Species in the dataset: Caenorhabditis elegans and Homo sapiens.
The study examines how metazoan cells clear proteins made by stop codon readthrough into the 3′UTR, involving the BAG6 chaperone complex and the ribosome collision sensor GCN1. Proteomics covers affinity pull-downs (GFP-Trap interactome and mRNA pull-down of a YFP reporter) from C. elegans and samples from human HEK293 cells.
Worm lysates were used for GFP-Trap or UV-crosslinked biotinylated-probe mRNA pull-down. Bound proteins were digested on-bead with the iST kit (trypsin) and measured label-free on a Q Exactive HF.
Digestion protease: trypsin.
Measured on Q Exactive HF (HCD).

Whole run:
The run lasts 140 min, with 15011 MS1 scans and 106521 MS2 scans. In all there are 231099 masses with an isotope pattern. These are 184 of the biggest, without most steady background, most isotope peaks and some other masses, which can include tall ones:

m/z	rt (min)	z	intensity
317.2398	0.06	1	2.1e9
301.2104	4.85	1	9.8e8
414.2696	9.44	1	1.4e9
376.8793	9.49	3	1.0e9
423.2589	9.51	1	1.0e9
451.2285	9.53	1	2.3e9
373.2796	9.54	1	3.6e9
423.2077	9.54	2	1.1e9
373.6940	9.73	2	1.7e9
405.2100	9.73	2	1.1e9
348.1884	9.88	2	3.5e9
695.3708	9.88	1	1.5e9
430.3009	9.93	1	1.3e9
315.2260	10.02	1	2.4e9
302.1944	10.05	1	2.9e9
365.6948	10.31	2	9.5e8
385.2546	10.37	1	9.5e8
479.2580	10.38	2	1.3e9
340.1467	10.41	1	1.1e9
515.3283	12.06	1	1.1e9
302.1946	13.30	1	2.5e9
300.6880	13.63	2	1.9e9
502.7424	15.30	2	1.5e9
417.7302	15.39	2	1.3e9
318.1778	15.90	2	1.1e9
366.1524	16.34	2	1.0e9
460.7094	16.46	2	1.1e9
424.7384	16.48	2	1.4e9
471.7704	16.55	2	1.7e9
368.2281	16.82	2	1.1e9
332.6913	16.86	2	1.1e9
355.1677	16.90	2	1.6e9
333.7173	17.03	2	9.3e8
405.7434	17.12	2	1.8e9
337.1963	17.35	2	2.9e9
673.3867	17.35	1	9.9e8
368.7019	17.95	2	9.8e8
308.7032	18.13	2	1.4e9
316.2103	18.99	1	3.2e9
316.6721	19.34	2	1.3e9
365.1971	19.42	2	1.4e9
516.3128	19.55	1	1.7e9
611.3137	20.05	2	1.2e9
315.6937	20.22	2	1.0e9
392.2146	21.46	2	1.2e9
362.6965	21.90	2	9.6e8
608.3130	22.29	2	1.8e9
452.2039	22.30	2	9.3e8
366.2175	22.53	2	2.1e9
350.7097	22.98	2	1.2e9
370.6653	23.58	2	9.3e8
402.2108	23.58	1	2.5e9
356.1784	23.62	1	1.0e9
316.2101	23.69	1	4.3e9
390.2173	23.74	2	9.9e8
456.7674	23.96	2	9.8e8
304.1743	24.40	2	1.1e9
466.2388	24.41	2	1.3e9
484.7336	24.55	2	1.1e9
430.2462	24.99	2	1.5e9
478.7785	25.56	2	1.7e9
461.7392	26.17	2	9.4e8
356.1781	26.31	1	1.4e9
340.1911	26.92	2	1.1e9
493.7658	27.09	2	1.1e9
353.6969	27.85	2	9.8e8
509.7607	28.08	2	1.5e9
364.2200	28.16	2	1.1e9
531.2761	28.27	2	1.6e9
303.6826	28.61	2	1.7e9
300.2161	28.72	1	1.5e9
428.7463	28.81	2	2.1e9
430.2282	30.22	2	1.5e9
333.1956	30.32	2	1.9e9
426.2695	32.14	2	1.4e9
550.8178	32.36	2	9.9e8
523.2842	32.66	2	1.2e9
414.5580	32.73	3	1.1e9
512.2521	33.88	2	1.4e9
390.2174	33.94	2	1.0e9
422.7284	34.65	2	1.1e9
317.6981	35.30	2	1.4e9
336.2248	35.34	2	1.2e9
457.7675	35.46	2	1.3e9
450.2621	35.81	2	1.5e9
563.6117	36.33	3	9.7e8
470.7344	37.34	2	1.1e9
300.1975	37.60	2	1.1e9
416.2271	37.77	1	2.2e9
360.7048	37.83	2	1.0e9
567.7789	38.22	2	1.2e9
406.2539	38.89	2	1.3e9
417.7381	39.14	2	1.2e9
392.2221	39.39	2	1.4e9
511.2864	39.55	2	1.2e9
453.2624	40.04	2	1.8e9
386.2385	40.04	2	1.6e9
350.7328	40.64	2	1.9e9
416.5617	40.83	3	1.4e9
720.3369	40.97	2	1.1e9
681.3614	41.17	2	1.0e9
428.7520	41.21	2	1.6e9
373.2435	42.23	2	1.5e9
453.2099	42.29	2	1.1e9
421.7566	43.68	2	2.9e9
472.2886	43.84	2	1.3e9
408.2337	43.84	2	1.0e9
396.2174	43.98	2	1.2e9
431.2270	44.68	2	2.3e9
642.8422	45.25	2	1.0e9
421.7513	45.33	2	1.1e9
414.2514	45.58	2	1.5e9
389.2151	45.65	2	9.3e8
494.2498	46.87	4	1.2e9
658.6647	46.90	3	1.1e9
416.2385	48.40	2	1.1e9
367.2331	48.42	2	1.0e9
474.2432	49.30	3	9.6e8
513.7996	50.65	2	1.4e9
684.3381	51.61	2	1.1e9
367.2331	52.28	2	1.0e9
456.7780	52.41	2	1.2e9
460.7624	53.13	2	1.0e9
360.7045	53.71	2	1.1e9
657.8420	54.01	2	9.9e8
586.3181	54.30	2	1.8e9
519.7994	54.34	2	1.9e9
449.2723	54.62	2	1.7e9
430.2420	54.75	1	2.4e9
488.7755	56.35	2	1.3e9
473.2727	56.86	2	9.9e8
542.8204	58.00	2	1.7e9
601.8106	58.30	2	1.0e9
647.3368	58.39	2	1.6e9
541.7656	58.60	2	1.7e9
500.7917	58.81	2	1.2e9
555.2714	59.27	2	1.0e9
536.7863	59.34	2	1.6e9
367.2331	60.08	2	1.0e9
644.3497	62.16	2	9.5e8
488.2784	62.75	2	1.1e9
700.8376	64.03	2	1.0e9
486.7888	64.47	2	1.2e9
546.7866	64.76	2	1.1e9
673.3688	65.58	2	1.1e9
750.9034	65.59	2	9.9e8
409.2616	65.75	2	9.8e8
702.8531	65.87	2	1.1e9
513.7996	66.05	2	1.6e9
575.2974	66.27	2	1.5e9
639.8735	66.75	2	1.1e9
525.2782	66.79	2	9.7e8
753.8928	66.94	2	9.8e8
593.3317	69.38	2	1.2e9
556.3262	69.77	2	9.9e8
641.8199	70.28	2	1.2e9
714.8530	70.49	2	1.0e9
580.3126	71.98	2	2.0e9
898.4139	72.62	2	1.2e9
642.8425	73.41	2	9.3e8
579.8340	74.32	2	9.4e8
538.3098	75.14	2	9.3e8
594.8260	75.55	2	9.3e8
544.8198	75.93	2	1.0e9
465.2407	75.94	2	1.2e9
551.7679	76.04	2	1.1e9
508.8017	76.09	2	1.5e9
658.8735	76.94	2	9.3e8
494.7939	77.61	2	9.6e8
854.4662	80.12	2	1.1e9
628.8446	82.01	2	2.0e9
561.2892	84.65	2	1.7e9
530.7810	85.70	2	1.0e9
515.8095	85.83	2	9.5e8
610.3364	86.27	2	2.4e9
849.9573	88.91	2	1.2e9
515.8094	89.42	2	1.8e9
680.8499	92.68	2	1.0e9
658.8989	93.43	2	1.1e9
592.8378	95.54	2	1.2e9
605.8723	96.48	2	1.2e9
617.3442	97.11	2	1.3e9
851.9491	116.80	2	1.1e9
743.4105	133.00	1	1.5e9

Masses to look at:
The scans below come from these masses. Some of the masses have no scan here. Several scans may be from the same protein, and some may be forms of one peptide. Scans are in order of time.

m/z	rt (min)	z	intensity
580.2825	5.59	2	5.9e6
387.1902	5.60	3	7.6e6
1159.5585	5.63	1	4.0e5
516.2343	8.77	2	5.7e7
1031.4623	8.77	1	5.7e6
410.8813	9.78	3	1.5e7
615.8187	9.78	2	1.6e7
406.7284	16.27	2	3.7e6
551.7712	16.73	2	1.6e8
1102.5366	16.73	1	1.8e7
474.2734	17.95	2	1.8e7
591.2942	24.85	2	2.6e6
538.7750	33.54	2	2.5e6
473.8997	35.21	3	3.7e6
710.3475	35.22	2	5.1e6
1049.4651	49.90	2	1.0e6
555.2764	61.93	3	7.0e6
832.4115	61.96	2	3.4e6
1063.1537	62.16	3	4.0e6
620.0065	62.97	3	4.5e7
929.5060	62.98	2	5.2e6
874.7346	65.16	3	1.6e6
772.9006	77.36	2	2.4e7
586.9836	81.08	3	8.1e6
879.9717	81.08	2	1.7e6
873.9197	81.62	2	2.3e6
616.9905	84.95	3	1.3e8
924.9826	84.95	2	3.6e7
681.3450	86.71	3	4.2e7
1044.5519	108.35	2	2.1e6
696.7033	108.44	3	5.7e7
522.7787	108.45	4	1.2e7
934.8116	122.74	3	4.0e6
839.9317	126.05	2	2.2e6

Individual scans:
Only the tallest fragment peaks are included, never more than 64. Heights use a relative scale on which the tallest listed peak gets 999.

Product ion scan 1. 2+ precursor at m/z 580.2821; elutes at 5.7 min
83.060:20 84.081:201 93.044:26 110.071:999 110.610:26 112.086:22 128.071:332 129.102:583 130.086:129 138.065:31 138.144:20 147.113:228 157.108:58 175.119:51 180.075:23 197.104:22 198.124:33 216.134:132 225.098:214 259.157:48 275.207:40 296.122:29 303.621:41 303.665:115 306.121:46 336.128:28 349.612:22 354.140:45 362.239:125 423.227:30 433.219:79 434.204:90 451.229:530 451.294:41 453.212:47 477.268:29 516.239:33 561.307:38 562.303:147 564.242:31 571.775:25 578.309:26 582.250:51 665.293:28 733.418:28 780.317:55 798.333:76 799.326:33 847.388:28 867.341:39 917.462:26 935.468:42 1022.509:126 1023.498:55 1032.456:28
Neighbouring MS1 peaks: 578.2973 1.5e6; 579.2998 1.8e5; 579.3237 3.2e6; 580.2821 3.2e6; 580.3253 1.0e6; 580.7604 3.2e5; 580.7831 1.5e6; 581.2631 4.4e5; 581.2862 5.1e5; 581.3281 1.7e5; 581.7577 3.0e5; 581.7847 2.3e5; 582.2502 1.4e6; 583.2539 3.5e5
Possible identities:
#1 HSEVETDSKK (99%)
Fragment assignments:
84.081,Imm-K-NH3
110.071,Imm-H
129.102,y_1-H2O
130.086,y_1-NH3
147.113,y_1
197.104,a_2
198.124,int(SK-H2O)
216.134,int(SK)
225.098,b_2
275.207,y_2
336.128,b_3-H2O
354.140,b_3
362.239,y_3
453.212,b_4
477.268,y_4
564.242,b_5-H2O
571.775,p-NH3^2+
578.309,y_5
582.250,b_5
665.293,b_6-H2O
780.317,b_7-H2O
798.333,b_7
867.341,b_8-H2O
917.462,y_8-H2O
935.468,y_8
1022.509,y_9

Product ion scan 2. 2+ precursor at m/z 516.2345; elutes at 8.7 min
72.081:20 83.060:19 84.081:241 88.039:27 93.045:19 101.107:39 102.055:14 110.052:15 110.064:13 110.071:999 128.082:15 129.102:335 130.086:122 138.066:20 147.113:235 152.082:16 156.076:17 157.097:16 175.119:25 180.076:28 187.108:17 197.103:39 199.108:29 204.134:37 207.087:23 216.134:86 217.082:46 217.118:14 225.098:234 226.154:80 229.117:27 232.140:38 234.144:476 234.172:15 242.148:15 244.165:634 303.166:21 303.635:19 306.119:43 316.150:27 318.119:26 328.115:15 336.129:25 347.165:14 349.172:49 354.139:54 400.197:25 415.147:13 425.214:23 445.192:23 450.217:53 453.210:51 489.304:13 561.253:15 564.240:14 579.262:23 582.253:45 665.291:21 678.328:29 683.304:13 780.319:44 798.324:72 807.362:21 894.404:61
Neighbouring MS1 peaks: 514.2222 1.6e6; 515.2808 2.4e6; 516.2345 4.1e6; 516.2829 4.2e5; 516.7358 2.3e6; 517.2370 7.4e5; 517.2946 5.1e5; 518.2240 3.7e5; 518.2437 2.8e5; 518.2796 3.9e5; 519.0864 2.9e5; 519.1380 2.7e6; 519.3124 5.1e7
Against scan 1, the neutral mass is about 128.10 Da lighter. Recurring here: scan 1's b_2, b_3, b_4, b_5, b_7 and y_1. Shifted by that mass: scan 1's y_3 to 234.144 (y_2 here), y_4 to 349.172 (y_3 here), y_5 to 450.217 (y_4 here), y_8 to 807.362 (y_7 here), y_9 to 894.404 (y_8 here).
Possible identities:
#1 HSEVETDSK (99%)
Fragment assignments:
72.081,Imm-V
84.081,Imm-K-NH3
88.039,Imm-D
101.107,Imm-K
102.055,Imm-E
110.071,Imm-H
129.102,y_1-H2O
130.086,y_1-NH3
147.113,y_1
197.103,a_2
207.087,b_2-H2O
216.134,y_2-H2O
217.082,int(SE)
217.118,y_2-NH3
225.098,b_2
229.117,int(EV)
234.144,y_2
316.150,int(SEV)
336.129,b_3-H2O
349.172,y_3
354.139,b_3
425.214,a_4
445.192,int(SEVE)
450.217,y_4
453.210,b_4
561.253,y_5-H2O
564.240,b_5-H2O
579.262,y_5
582.253,b_5
665.291,b_6-H2O
678.328,y_6
683.304,b_6
780.319,b_7-H2O
798.324,b_7
807.362,y_7
894.404,y_8

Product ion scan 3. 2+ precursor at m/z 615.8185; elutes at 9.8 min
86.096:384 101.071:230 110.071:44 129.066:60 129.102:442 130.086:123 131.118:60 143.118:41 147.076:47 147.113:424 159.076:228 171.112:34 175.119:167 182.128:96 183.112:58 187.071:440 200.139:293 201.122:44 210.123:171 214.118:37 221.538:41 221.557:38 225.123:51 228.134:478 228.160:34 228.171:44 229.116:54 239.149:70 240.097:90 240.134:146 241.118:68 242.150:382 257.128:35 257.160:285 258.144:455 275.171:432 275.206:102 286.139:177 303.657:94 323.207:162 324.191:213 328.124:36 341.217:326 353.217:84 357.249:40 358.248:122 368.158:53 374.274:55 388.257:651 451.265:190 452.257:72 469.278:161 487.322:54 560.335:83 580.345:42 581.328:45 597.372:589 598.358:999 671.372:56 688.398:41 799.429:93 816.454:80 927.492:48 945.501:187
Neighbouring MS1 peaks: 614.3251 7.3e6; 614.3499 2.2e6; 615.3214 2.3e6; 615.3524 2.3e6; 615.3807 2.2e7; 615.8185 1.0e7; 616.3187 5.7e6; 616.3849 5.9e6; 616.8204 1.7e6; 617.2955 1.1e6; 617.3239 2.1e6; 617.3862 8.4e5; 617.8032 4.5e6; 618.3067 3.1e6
Possible identities:
#1 DAVEQQGEVKK (99%)
Fragment assignments:
101.071,Imm-Q
129.102,y_1-H2O
130.086,y_1-NH3
147.113,y_1
159.076,a_2
187.071,b_2
258.144,a_3
275.206,y_2
286.139,b_3
357.249,y_3-NH3
374.274,y_3
560.335,y_5
671.372,y_6-NH3
688.398,y_6
799.429,y_7-NH3
816.454,y_7
927.492,y_8-H2O
945.501,y_8

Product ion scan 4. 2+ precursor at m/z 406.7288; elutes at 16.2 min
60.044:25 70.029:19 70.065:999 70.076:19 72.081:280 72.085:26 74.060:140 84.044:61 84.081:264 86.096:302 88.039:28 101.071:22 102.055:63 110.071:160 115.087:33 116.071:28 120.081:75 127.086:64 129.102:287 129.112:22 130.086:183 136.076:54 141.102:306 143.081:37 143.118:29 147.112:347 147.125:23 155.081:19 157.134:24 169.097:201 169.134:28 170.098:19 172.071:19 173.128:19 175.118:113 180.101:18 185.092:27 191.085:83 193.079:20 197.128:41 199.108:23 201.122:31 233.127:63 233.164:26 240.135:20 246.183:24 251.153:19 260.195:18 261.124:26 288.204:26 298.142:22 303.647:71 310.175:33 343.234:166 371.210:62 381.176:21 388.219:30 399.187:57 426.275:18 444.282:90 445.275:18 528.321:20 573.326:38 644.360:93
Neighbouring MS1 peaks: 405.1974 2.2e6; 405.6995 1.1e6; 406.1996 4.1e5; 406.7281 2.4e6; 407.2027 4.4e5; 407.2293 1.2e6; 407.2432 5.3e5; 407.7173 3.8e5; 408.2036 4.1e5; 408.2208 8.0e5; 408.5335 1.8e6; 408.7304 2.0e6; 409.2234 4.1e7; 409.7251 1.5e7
Possible identities:
#1 APAETPVK (99%)
Fragment assignments:
70.065,Imm-P
72.081,Imm-V
74.060,Imm-T
84.044,Imm-E-H2O
84.081,Imm-K-NH3
102.055,Imm-E
129.102,y_1-H2O
130.086,y_1-NH3
141.102,a_2
147.112,y_1
169.097,b_2
169.134,int(PV-CO)
170.098,b_2 M+1
197.128,int(PV)
199.108,int(TP)
240.135,b_3
246.183,y_2
298.142,int(PAE)
343.234,y_3
371.210,y_7^2+
399.187,int(PAET)
426.275,y_4-H2O
444.282,y_4
573.326,y_5
644.360,y_6

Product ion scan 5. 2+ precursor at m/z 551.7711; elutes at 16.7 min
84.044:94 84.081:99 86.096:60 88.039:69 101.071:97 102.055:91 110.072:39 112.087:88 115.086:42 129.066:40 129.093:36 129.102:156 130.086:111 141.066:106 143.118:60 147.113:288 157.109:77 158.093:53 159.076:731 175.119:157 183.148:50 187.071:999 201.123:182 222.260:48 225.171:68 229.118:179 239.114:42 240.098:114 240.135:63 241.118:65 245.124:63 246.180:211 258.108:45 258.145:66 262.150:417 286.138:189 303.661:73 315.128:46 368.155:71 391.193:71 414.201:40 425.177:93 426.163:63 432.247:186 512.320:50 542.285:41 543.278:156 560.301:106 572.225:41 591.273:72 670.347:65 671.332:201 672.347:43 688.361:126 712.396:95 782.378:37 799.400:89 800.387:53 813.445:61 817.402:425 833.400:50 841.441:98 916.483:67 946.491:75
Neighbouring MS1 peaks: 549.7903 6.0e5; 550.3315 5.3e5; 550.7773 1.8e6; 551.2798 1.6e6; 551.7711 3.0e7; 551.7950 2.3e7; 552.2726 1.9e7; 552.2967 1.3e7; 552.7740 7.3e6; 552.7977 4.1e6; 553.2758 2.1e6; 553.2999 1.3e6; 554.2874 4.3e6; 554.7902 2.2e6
Against scan 3, this peptide measures about 128.09 Da lighter. Shared peaks include scan 3's b_2, b_3 and y_1. Shifted by that mass: scan 3's y_3 to 246.180 (y_2 here), y_5 to 432.247 (y_4 here), y_6 to 560.301 (y_5 here), y_7 to 688.361 (y_6 here), y_8 to 817.402 (y_7 here).
Possible identities:
#1 DAVEQQGEVK (99%)
Fragment assignments:
84.044,Imm-E-H2O
84.081,Imm-K-NH3
88.039,a_1
101.071,Imm-Q
102.055,Imm-E
129.102,y_1-H2O
130.086,y_1-NH3
147.113,y_1
159.076,a_2
187.071,b_2
201.123,int(VE-CO)
229.118,int(VE)
240.098,int(EQ-H2O)
246.180,y_2
258.108,int(EQ)
258.145,a_3
286.138,b_3
315.128,int(QGE)
414.201,int(QGEV)
432.247,y_4
542.285,y_5-H2O
543.278,y_5-NH3
560.301,y_5
670.347,y_6-H2O
671.332,y_6-NH3
688.361,y_6
799.400,y_7-H2O
800.387,y_7-NH3
817.402,y_7
916.483,y_8

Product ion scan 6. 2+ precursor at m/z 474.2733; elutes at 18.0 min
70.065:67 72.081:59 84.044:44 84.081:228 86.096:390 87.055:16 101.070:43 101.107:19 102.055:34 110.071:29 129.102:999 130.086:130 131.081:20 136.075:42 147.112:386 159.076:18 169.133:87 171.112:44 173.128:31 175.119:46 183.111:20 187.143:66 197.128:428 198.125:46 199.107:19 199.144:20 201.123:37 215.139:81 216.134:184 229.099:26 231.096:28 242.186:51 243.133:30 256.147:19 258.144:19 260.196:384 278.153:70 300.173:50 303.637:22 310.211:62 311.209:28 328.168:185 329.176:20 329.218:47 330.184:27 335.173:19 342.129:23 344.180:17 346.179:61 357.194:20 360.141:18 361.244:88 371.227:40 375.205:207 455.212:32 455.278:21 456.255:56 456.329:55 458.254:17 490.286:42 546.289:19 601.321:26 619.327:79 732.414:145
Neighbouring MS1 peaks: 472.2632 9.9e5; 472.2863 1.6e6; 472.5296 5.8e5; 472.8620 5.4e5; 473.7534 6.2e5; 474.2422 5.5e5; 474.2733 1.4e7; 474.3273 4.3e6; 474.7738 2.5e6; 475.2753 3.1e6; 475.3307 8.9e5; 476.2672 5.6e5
Possible identities:
#1 SKIETEIK (80%)
Fragment assignments:
84.044,Imm-E-H2O
84.081,Imm-K-NH3
86.096,Imm-L/I
101.107,Imm-K
102.055,Imm-E
129.102,y_1-H2O
130.086,y_1-NH3
147.112,y_1
198.125,b_2-H2O
199.107,b_2-NH3
216.134,b_2
242.186,y_2-H2O
260.196,y_2
311.209,b_3-H2O
329.218,b_3
342.129,int(ETE-H2O)
344.180,int(IET)
360.141,int(ETE)
371.227,y_3-H2O
490.286,y_4
601.321,y_5-H2O
619.327,y_5
732.414,y_6

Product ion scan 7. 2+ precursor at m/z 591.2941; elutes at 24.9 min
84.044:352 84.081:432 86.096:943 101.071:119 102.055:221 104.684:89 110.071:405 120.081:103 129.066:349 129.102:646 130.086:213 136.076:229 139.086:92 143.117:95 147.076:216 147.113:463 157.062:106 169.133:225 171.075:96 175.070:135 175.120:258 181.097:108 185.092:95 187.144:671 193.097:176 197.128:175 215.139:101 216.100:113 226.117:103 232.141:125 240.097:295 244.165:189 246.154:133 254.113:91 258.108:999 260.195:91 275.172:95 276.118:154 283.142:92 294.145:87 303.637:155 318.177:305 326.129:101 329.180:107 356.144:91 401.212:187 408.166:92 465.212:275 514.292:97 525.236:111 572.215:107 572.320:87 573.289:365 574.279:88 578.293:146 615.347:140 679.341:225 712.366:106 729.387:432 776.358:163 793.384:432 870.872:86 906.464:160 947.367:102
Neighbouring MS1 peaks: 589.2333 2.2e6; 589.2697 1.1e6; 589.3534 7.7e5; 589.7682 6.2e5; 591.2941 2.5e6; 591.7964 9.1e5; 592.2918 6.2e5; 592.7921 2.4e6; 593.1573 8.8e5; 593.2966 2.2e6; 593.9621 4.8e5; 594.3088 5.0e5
Possible identities:
#1 SSTINTIM(+15.99)GNK (99%)
Fragment assignments:
84.081,Imm-K-NH3
86.096,Imm-L/I
129.102,y_1-H2O
130.086,y_1-NH3
147.076,a_2
147.113,y_1
157.062,b_2-H2O
175.070,b_2
258.108,b_3-H2O
276.118,b_3
318.177,y_3
329.180,int(TIN)
401.212,y_4-CH4SO
465.212,y_4
514.292,y_5-CH4SO
578.293,y_5
615.347,y_6-CH4SO
679.341,y_6
729.387,y_7-CH4SO
776.358,y_7-NH3
793.384,y_7
906.464,y_8

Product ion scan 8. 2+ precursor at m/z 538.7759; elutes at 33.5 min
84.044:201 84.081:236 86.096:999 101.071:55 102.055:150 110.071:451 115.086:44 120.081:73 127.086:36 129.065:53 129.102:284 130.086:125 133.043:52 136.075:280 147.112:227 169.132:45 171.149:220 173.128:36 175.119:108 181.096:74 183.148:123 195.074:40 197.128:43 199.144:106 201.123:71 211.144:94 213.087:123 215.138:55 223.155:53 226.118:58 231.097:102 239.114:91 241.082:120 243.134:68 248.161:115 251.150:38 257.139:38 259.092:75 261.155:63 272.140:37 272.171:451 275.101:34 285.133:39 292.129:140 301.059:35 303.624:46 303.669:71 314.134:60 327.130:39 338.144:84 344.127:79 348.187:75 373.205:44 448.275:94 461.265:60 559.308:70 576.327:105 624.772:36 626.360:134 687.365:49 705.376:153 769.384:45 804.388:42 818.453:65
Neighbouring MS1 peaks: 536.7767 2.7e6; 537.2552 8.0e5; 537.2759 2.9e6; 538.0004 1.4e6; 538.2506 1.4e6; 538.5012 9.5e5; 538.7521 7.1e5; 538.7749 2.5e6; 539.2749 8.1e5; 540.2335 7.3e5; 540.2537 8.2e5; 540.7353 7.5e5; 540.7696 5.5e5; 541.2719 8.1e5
Possible identities:
#1 EEIEQSLTK (99%)
Fragment assignments:
84.044,Imm-E-H2O
84.081,Imm-K-NH3
86.096,Imm-L/I
101.071,Imm-Q
102.055,a_1
129.102,y_1-H2O
130.086,y_1-NH3
147.112,y_1
231.097,a_2
241.082,b_2-H2O
248.161,y_2
259.092,b_2
448.275,y_4
559.308,y_5-NH3
576.327,y_5
687.365,y_6-H2O
705.376,y_6
818.453,y_7

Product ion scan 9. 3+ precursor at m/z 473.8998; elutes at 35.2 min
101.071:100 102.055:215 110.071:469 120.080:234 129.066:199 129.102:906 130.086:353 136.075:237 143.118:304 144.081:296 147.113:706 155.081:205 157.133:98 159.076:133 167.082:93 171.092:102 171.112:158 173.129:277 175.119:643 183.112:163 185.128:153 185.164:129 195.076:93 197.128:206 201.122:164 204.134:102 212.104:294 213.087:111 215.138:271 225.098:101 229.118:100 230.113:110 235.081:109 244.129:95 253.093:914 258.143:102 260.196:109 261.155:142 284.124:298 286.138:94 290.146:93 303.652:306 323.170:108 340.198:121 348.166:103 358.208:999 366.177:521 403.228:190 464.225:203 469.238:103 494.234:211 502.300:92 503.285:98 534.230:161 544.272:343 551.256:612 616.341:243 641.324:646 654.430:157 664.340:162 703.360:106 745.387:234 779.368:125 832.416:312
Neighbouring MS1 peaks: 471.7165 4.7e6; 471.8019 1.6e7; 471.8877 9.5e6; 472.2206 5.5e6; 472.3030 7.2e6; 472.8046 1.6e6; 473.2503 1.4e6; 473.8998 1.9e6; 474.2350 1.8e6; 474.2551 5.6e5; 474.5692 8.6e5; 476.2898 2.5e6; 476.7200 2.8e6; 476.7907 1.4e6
Possible identities:
#1 DHLQGLDPGEPNK (99%)
Fragment assignments:
101.071,Imm-Q
102.055,Imm-E
110.071,Imm-H
129.102,y_1-H2O
130.086,y_1-NH3
143.118,int(GL-CO)
147.113,y_1
155.081,int(PG)
171.092,y_3-NH3^2+
171.112,int(GL)
201.122,int(LD-CO)
212.104,int(PN)
213.087,int(DP)
225.098,a_2
229.118,int(LD)
235.081,b_2-H2O
244.129,y_4^2+
253.093,b_2
261.155,y_2
284.124,int(PGE)
286.138,int(GLD)
340.198,y_3-H2O
348.166,b_3-H2O
358.208,y_3
366.177,b_3
469.238,y_4-H2O
494.234,b_4
534.230,b_5-NH3
544.272,y_5
551.256,b_5
641.324,y_6
664.340,b_6
779.368,b_7

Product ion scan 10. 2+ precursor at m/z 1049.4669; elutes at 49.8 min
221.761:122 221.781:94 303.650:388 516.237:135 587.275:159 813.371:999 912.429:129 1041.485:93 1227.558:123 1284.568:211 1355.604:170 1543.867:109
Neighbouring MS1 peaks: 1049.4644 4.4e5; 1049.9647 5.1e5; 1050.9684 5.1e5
Possible identities:
#1 GQEADLEAGGEEVPEAN(-17.03)GSAGK (35%)
Fragment assignments:
516.237,y_6
587.275,y_7
813.371,y_9
912.429,y_10
1041.485,y_11
1227.558,y_13
1284.568,y_14
1355.604,y_15

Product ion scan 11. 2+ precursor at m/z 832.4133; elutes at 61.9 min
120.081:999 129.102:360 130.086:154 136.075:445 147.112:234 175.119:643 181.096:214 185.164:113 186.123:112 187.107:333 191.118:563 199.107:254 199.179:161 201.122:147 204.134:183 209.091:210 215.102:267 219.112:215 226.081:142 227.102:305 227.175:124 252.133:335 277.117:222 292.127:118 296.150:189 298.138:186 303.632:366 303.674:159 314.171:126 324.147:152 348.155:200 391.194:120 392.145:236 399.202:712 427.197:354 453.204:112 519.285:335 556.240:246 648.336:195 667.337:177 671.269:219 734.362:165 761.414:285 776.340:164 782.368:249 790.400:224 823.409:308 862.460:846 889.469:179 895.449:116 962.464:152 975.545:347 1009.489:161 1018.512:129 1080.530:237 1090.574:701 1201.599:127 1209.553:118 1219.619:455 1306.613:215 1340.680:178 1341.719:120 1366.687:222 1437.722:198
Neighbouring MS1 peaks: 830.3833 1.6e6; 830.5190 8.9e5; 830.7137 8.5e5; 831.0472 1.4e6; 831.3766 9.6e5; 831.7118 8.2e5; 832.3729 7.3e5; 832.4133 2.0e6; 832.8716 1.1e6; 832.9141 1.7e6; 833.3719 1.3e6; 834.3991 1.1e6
Possible identities:
#1 EPAFEDITLESERK (99%)
Fragment assignments:
120.081,Imm-F
129.102,y_1-H2O
130.086,y_1-NH3
147.112,y_1
191.118,int(AF-CO)
199.107,a_2
209.091,b_2-H2O
219.112,int(AF)
227.102,b_2
277.117,int(FE)
298.138,b_3
348.155,int(AFE)
392.145,int(FED)
427.197,b_4-H2O
519.285,y_4
556.240,b_5-H2O
648.336,y_5
671.269,b_6-H2O
761.414,y_6
823.409,p-H2O^2+
862.460,y_7
975.545,y_8
1090.574,y_9
1201.599,y_10-H2O
1219.619,y_10
1366.687,y_11
1437.722,y_12

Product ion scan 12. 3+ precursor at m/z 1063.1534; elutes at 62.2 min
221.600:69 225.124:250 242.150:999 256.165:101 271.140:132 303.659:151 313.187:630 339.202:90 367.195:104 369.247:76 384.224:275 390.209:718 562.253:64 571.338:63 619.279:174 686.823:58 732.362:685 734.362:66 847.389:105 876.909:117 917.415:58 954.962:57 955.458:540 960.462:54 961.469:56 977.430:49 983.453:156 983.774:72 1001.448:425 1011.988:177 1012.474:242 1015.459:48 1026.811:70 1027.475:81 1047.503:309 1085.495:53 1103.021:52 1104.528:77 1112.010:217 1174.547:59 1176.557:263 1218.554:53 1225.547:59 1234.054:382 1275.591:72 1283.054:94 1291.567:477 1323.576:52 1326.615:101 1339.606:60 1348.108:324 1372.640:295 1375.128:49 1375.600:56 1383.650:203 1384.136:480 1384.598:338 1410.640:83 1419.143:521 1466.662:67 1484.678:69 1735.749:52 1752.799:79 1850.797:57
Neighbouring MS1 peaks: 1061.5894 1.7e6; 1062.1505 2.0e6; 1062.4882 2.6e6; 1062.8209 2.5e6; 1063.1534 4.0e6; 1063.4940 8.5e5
Possible identities:
#1 MAPQ(+0.98)KHGGGGGGGSGPSAGSGGGGFGGSAAVAAATASGGK via the M+1 peak (50%)
#2 MAPQKHGGGGGGGSGPSAGSGGGGFGGSAAVAAATASGGK via the M+2 peak (5%)
Fragment assignments for the first candidate:
367.195,y_9^2+
619.279,b_15^2+
847.389,b_9-H2O
1047.503,y_27^2+
1104.528,y_29^2+
1218.554,y_33^2+
1375.600,b_35-H2O^2+
1384.598,b_35^2+

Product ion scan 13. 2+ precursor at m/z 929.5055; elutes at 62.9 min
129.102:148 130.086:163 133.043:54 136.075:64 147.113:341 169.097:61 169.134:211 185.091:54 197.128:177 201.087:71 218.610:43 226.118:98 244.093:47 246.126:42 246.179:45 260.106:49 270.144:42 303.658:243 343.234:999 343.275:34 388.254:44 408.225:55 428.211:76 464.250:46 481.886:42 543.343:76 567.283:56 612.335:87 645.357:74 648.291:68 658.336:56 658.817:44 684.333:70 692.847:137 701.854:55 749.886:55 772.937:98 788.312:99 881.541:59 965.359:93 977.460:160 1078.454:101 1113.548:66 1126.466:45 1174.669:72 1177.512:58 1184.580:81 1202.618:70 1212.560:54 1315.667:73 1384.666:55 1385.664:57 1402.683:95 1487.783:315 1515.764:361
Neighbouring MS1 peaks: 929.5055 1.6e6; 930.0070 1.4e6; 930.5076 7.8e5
Possible identities:
#1 PSEPRPSPEPQISIPVK (99%)
Fragment assignments:
129.102,y_1-H2O
130.086,y_1-NH3
147.113,y_1
169.134,int(PV-CO)
185.091,b_2
197.128,int(PV)
226.118,int(PQ)
246.179,y_2
343.234,y_3
543.343,y_5
567.283,b_5
658.336,b_12^2+
692.847,b_13-H2O^2+
701.854,b_13^2+
749.886,b_14-NH3^2+
772.937,y_14^2+
881.541,y_8
977.460,b_9
1184.580,b_11-H2O
1315.667,b_12
1384.666,b_13-H2O
1385.664,b_13-NH3
1402.683,b_13
1487.783,a_14
1515.764,b_14

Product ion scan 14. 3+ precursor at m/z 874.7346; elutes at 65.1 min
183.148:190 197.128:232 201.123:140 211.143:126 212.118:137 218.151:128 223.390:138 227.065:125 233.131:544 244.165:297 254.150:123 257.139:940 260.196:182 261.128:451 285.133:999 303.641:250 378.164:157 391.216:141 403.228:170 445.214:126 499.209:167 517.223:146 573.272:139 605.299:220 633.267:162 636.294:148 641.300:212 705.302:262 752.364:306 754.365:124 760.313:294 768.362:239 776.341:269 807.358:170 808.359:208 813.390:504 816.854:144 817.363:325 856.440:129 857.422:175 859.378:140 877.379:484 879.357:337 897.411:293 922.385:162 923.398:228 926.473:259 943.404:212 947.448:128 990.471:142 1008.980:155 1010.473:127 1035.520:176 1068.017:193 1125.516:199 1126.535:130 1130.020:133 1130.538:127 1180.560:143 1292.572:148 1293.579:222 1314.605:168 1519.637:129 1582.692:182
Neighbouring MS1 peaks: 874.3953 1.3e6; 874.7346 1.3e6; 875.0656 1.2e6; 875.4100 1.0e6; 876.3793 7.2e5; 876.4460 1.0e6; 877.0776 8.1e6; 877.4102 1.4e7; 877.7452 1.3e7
Possible identities:
#1 EDEDPHRPPTSEELLTAYGYM(+15.99)R (90%)
Fragment assignments:
227.065,b_2-H2O
641.300,y_5-CH4SO
705.302,y_5
760.313,b_13^2+
776.341,y_6
808.359,b_14-NH3^2+
813.390,y_7-CH4SO
816.854,b_14^2+
859.378,y_7-H2O
877.379,y_7
879.357,b_7
926.473,y_8-CH4SO
990.471,y_8
1010.473,y_17-NH3^2+
1180.560,y_20-H2O^2+
1519.637,b_13

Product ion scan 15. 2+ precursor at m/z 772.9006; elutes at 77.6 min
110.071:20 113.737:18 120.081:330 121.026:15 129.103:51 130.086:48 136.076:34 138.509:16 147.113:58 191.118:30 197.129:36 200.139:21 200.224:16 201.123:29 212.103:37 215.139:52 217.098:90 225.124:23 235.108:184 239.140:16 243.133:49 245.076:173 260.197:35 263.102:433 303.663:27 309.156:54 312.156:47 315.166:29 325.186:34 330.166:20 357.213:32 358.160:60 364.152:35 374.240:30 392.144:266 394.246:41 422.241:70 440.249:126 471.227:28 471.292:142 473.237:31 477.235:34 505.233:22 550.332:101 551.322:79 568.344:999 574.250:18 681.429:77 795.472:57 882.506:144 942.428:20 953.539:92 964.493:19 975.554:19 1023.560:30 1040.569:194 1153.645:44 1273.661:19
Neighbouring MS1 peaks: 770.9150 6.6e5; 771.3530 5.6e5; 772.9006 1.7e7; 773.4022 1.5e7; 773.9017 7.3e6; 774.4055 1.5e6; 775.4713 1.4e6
Possible identities:
#1 FDELSASNLPPNLK (99%)
Fragment assignments:
120.081,Imm-F
129.103,y_1-H2O
130.086,y_1-NH3
147.113,y_1
201.123,int(LS)
212.103,int(PN)
215.139,int(EL-CO)
225.124,int(EL-H2O)
235.108,a_2
243.133,int(EL)
245.076,int(DE)
260.197,y_2
263.102,b_2
309.156,int(PPN)
312.156,int(ELS-H2O)
315.166,int(SNL)
325.186,int(NLP)
330.166,int(ELS)
357.213,y_3-NH3
358.160,int(DEL)
364.152,a_3
374.240,y_3
392.144,b_3
422.241,int(NLPP)
471.292,y_4
477.235,a_4
505.233,b_4
551.322,y_5-NH3
568.344,y_5
574.250,b_5-H2O
681.429,y_6
795.472,y_7
882.506,y_8
953.539,y_9
1040.569,y_10

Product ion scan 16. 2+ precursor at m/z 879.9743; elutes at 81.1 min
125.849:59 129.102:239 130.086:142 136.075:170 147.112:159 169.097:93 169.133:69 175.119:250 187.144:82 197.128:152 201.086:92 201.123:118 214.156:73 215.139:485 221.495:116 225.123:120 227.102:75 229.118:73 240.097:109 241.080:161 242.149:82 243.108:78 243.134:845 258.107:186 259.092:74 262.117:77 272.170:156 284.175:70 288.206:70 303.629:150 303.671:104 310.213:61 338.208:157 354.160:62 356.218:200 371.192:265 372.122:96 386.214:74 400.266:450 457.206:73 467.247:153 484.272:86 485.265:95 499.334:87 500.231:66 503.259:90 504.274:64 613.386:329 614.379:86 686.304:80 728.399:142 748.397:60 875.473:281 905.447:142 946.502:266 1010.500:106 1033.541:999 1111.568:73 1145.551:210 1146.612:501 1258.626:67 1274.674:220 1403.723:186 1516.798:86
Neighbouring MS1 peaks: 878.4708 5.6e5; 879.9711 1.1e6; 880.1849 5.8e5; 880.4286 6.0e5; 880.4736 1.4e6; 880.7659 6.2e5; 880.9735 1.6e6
Possible identities:
#1 ELLEQISAFDNVPRK (99%)
Fragment assignments:
129.102,y_1-H2O
130.086,y_1-NH3
147.112,y_1
169.133,int(VP-CO)
197.128,int(VP)
201.123,int(IS)
214.156,int(QI-CO)
215.139,a_2
225.123,b_2-H2O
240.097,int(EQ-H2O)
242.149,int(QI)
243.134,b_2
258.107,int(EQ)
338.208,b_3-H2O
356.218,b_3
371.192,int(LEQ)
400.266,y_3
467.247,b_4-H2O
484.272,int(LLEQ)
485.265,b_4
499.334,y_4
728.399,y_6
875.473,y_7
946.502,y_8
1033.541,y_9
1146.612,y_10
1274.674,y_11
1403.723,y_12
1516.798,y_13

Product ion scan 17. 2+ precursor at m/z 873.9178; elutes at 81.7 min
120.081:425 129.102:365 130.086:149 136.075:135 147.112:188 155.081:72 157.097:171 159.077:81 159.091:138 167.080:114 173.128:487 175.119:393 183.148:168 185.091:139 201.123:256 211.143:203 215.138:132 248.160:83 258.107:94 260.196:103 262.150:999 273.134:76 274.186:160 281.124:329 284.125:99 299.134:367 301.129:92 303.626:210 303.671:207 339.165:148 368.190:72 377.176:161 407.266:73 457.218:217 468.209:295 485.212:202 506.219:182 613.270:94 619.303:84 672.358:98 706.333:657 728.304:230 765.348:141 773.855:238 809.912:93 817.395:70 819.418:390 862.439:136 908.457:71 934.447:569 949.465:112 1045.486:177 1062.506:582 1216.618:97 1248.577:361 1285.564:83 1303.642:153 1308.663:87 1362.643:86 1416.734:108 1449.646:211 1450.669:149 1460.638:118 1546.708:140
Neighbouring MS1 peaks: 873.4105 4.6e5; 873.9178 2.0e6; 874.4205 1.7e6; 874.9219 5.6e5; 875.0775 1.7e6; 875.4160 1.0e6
Possible identities:
#1 SLPSNWQDISLEDSR (99%)
Fragment assignments:
157.097,int(PS-CO)
159.091,Imm-W
167.080,int(PS-H2O)
173.128,a_2
175.119,y_1
183.148,int(LP-CO)
185.091,int(PS)
201.123,b_2
211.143,int(LP)
262.150,y_2
273.134,int(NW-CO)
281.124,int(PSN-H2O)
299.134,int(PSN)
301.129,int(NW)
377.176,y_3
485.212,int(PSNW)
506.219,y_4
613.270,int(PSNWQ)
619.303,y_5
706.333,y_6
765.348,y_13-NH3^2+
773.855,y_13^2+
819.418,y_7
934.447,y_8
1045.486,y_9-NH3
1062.506,y_9
1248.577,y_10
1449.646,y_12
1546.708,y_13

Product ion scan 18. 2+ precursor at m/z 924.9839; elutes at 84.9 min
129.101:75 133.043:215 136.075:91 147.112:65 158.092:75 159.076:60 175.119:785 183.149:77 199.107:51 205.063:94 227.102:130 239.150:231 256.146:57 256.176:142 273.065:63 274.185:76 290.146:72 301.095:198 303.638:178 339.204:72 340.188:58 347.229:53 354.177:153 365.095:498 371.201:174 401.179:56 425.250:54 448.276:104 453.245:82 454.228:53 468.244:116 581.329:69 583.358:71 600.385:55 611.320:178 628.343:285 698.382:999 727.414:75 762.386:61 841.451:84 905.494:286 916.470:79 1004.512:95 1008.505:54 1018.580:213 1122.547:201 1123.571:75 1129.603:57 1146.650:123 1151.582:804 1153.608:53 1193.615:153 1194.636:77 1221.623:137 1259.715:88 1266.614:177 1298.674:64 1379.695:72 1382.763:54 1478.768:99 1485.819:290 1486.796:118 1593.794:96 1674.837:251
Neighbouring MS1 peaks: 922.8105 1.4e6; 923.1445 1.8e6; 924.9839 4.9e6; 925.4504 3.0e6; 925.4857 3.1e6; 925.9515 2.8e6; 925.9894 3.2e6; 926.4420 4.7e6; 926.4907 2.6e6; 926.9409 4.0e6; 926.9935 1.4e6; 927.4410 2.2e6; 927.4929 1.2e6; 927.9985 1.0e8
Possible identities:
#1 VRDVLDFYNVPIQDR (99%)
Fragment assignments:
136.075,Imm-Y
158.092,y_1-NH3
175.119,y_1
239.150,b_2-NH3
256.176,b_2
290.146,y_2
339.204,int(PIQ)
354.177,b_3-NH3
371.201,b_3
401.179,y_3-NH3
453.245,b_4-NH3
454.228,int(PIQD)
583.358,b_5
611.320,b_10^2+
628.343,y_5
698.382,b_6
727.414,y_6
841.451,y_7
916.470,p-NH3^2+
1004.512,y_8
1008.505,b_8
1122.547,b_9
1151.582,y_9
1221.623,b_10
1266.614,y_10
1379.695,y_11
1478.768,y_12
1593.794,y_13
1674.837,b_14

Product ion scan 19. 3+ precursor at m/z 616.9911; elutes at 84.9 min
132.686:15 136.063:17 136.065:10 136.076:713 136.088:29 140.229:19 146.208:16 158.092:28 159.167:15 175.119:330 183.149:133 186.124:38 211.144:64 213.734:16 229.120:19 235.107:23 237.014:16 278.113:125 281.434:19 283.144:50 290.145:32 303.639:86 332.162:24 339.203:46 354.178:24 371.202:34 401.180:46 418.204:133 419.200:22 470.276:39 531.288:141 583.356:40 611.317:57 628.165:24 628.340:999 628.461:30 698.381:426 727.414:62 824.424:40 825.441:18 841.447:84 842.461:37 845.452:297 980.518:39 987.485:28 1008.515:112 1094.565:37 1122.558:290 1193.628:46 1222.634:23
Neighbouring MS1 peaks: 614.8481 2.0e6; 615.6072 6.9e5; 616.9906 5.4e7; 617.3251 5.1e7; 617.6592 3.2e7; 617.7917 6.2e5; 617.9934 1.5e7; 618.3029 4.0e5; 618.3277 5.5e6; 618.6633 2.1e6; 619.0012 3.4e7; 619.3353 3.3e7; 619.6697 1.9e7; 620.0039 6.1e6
Same neutral mass as scan 18, in a different charge state and at about the same time. Shared peaks include scan 18's b_8, b_9, b_10^2+, y_1, y_2, y_5, y_6 and y_7.
Possible identities:
#1 VRDVLDFYNVPIQDR (99%)
Fragment assignments:
136.076,Imm-Y
158.092,y_1-NH3
175.119,y_1
183.149,int(PI-CO)
211.144,int(PI)
229.120,int(LD)
278.113,int(YN)
290.145,y_2
339.203,int(PIQ)
354.178,b_3-NH3
371.202,b_3
401.180,y_3-NH3
418.204,y_3
470.276,b_4
531.288,y_4
583.356,b_5
611.317,b_10^2+
628.340,y_5
698.381,b_6
727.414,y_6
824.424,y_7-NH3
841.447,y_7
845.452,b_7
980.518,a_8
987.485,y_8-NH3
1008.515,b_8
1094.565,a_9
1122.558,b_9

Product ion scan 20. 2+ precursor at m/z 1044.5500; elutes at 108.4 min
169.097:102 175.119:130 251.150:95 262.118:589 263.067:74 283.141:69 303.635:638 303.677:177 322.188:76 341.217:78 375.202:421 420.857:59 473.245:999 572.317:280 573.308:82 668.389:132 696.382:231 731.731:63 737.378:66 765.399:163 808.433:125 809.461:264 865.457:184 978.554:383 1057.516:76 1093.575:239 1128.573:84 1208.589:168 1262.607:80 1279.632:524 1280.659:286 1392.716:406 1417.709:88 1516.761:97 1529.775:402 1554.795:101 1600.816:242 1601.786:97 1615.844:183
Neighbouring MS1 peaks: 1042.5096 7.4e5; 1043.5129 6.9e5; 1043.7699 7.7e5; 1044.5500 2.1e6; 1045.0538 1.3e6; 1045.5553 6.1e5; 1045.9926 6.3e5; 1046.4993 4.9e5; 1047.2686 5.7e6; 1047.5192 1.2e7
Possible identities:
#1 FNLLAHLADDLGHVVPNSR (99%)
Fragment assignments:
175.119,y_1
251.150,int(HL)
262.118,b_2
322.188,int(LAH)
341.217,int(NLL)
375.202,b_3
473.245,y_4
572.317,y_5
668.389,a_6
696.382,b_6
765.399,y_14^2+
808.433,y_7
809.461,b_7
865.457,y_8
978.554,y_9
1093.575,y_10
1208.589,y_11
1262.607,y_12-NH3
1279.632,y_12
1280.659,b_12
1392.716,y_13
1417.709,b_13
1516.761,b_14
1529.775,y_14
1600.816,y_15
1615.844,b_15

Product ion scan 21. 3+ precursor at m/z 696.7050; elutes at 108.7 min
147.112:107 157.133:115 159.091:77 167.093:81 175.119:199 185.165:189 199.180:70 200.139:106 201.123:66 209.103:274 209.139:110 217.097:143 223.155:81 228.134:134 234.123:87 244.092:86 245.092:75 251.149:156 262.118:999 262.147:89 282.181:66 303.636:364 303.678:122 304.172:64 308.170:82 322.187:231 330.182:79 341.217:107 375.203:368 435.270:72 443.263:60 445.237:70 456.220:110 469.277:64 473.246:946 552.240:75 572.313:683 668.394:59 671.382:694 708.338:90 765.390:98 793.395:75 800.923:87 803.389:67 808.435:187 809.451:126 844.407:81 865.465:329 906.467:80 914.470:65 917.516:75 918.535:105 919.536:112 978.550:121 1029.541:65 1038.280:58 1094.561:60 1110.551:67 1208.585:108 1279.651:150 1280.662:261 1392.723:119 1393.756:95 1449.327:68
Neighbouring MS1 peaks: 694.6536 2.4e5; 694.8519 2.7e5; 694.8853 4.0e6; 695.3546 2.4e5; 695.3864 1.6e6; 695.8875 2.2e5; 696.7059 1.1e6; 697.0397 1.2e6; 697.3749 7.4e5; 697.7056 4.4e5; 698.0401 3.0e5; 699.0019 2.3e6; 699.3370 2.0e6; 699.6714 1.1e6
Same neutral mass as scan 20, at another charge and at about the same time. Recurring here: that scan's y_5, y_7, y_8, y_9, y_11, y_12, y_13 and y_14^2+.
Possible identities:
#1 FNLLAHLADDLGHVVPNSR (99%)
Fragment assignments:
175.119,y_1
200.139,int(NL-CO)
209.103,int(AH)
223.155,int(HL-CO)
228.134,int(NL)
234.123,a_2
245.092,b_2-NH3
251.149,int(HL)
262.118,b_2
262.147,y_2
308.170,int(LGH)
322.187,int(LAH)
341.217,int(NLL)
375.203,b_3
435.270,int(LLAH)
456.220,y_4-NH3
473.246,y_4
572.313,y_5
671.382,y_6
765.390,y_14^2+
800.923,y_15^2+
808.435,y_7
809.451,b_7
865.465,y_8
978.550,y_9
1110.551,b_10
1208.585,y_11
1279.651,y_12
1280.662,b_12
1392.723,y_13

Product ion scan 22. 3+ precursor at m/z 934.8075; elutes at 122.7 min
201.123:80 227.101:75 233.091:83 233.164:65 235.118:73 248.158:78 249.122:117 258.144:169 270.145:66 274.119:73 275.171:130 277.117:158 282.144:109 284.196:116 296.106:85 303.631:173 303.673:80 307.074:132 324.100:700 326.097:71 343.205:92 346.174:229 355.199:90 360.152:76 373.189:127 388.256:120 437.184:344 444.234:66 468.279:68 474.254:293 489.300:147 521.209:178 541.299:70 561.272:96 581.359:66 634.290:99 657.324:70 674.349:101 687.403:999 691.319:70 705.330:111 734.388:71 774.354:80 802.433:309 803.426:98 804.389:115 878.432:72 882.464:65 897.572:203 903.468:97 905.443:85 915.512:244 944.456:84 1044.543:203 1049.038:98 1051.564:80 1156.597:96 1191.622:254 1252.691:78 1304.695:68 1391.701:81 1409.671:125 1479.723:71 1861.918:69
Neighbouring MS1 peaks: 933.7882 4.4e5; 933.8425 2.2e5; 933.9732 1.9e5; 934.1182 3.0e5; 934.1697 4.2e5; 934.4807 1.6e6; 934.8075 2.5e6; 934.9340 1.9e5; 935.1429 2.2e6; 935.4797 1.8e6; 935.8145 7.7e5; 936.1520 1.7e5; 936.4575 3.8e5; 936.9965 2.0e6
Possible identities:
#1 YC(+57.02)LVAVPHGN(+0.98)DIASLFELDPTTLQK (55%)
#2 YC(+57.02)LVAVPHGNDIASLFELDPTTLQK via the M+1 peak (35%)
Fragment assignments for the first candidate:
201.123,int(SL)
235.118,int(PH)
249.122,int(FE-CO)
258.144,y_2-NH3
274.119,int(C(+57.02)L)
275.171,y_2
277.117,int(FE)
284.196,int(LVA)
296.106,a_2
324.100,b_2
373.189,int(C(+57.02)LV)
388.256,y_3
437.184,b_3
489.300,y_4
541.299,int(PTTLQ)
687.403,y_6
802.433,y_7
803.426,b_7
903.468,y_16^2+
915.512,y_8
944.456,b_17^2+
1044.543,y_9
1049.038,y_19^2+
1191.622,y_10
1304.695,y_11

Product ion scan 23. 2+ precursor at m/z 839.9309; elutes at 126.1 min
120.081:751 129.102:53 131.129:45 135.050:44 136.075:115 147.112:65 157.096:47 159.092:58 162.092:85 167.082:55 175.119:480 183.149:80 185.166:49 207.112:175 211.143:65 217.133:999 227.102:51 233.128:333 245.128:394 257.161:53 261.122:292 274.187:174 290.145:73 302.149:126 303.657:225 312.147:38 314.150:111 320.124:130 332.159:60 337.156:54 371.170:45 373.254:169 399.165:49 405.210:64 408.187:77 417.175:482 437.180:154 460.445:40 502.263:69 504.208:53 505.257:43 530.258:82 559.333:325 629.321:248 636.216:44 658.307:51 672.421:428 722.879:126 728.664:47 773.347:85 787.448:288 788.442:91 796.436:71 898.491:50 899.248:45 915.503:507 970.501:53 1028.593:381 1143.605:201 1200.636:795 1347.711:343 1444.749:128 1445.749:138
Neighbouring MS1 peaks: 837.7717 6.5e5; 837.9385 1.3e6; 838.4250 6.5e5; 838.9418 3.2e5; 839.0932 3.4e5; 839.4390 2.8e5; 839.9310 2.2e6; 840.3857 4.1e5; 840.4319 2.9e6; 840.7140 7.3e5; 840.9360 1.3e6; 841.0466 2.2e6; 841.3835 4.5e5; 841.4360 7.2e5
Possible identities:
#1 FSPFGDIQDIWVVR (99%)
Fragment assignments:
120.081,Imm-F
159.092,Imm-W
175.119,y_1
207.112,a_2
217.133,int(PF-CO)
245.128,int(PF)
257.161,y_2-NH3
274.187,y_2
302.149,int(PFG)
314.150,b_3-H2O
320.124,int(FGD)
332.159,b_3
373.254,y_3
417.175,int(PFGD)
530.258,int(PFGDI)
559.333,y_4
672.421,y_5
722.879,y_12^2+
787.448,y_6
898.491,y_7-NH3
915.503,y_7
1028.593,y_8
1143.605,y_9
1200.636,y_10
1347.711,y_11
1444.749,y_12
1445.749,y_12 M+1

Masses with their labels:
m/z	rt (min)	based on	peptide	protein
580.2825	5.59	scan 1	HSEVETDSKK	LYAR
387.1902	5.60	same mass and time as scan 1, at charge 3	HSEVETDSKK	LYAR
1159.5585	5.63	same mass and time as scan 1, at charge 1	HSEVETDSKK	LYAR
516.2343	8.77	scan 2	HSEVETDSK	LYAR
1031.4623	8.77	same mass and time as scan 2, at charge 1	HSEVETDSK	LYAR
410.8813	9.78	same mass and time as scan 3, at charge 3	DAVEQQGEVKK	LYAR
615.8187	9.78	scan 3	DAVEQQGEVKK	LYAR
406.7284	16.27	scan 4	APAETPVK	RBM45
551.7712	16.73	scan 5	DAVEQQGEVK	LYAR
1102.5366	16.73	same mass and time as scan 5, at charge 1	DAVEQQGEVK	LYAR
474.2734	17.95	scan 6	SKIETEIK (uncertain)	-
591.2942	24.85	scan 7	SSTINTIM(+15.99)GNK	LSG1
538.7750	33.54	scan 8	EEIEQSLTK	TRIM25
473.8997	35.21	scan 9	DHLQGLDPGEPNK	GPATCH8
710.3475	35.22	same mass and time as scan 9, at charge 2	DHLQGLDPGEPNK	GPATCH8
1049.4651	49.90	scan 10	GQEADLEAGGEEVPEAN(-17.03)GSAGK (only a guess)	LYAR, if the peptide is right
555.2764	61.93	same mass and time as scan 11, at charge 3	EPAFEDITLESERK	PRPF40A
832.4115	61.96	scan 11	EPAFEDITLESERK	PRPF40A
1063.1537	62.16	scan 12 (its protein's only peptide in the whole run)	MAPQ(+0.98)KHGGGGGGGSGPSAGSGGGGFGGSAAVAAATASGGK via the M+1 peak (uncertain)	SUZ12, if the peptide is right (rests on one peptide)
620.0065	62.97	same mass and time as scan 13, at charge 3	PSEPRPSPEPQISIPVK	PDHX
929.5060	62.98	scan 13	PSEPRPSPEPQISIPVK	PDHX
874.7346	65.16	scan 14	EDEDPHRPPTSEELLTAYGYM(+15.99)R	LSG1
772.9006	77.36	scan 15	FDELSASNLPPNLK	MRPL50
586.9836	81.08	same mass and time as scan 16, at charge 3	ELLEQISAFDNVPRK	LYAR
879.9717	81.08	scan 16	ELLEQISAFDNVPRK	LYAR
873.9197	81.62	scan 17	SLPSNWQDISLEDSR	MRPL50
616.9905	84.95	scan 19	VRDVLDFYNVPIQDR	MRPL50
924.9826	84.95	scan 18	VRDVLDFYNVPIQDR	MRPL50
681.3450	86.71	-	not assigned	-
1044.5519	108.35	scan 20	FNLLAHLADDLGHVVPNSR	MRPL50
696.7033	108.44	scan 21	FNLLAHLADDLGHVVPNSR	MRPL50
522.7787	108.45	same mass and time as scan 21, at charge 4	FNLLAHLADDLGHVVPNSR	MRPL50
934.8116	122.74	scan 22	YC(+57.02)LVAVPHGN(+0.98)DIASLFELDPTTLQK (uncertain)	ITPR3
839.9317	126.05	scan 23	FSPFGDIQDIWVVR	RBM45

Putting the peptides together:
- Scans 1, 2, 3, 5 and 16: 5 peptides of Cell growth-regulating nucleolar protein (LYAR, Q9NX58, Homo sapiens). These scans cover residues 96-110, 176-186 and 275-284 of its 379 residues. Scan 10 may belong here too.
- Scans 4 and 23: 2 peptides of RNA-binding protein 45 (RBM45, Q8IUH3, Homo sapiens). These scans cover residues 45-58 and 384-391 of its 476 residues.
- Scans 7 and 14: 2 peptides of Large subunit GTPase 1 homolog (LSG1, Q9H089, Homo sapiens). These scans cover residues 400-410 and 496-517 of its 658 residues.
- Scans 15, 17, 18, 19, 20 and 21: 4 peptides of Large ribosomal subunit protein mL50 (MRPL50, Q8N5N7, Homo sapiens). These scans cover residues 81-95, 98-116, 123-137 and 140-153 of its 158 residues.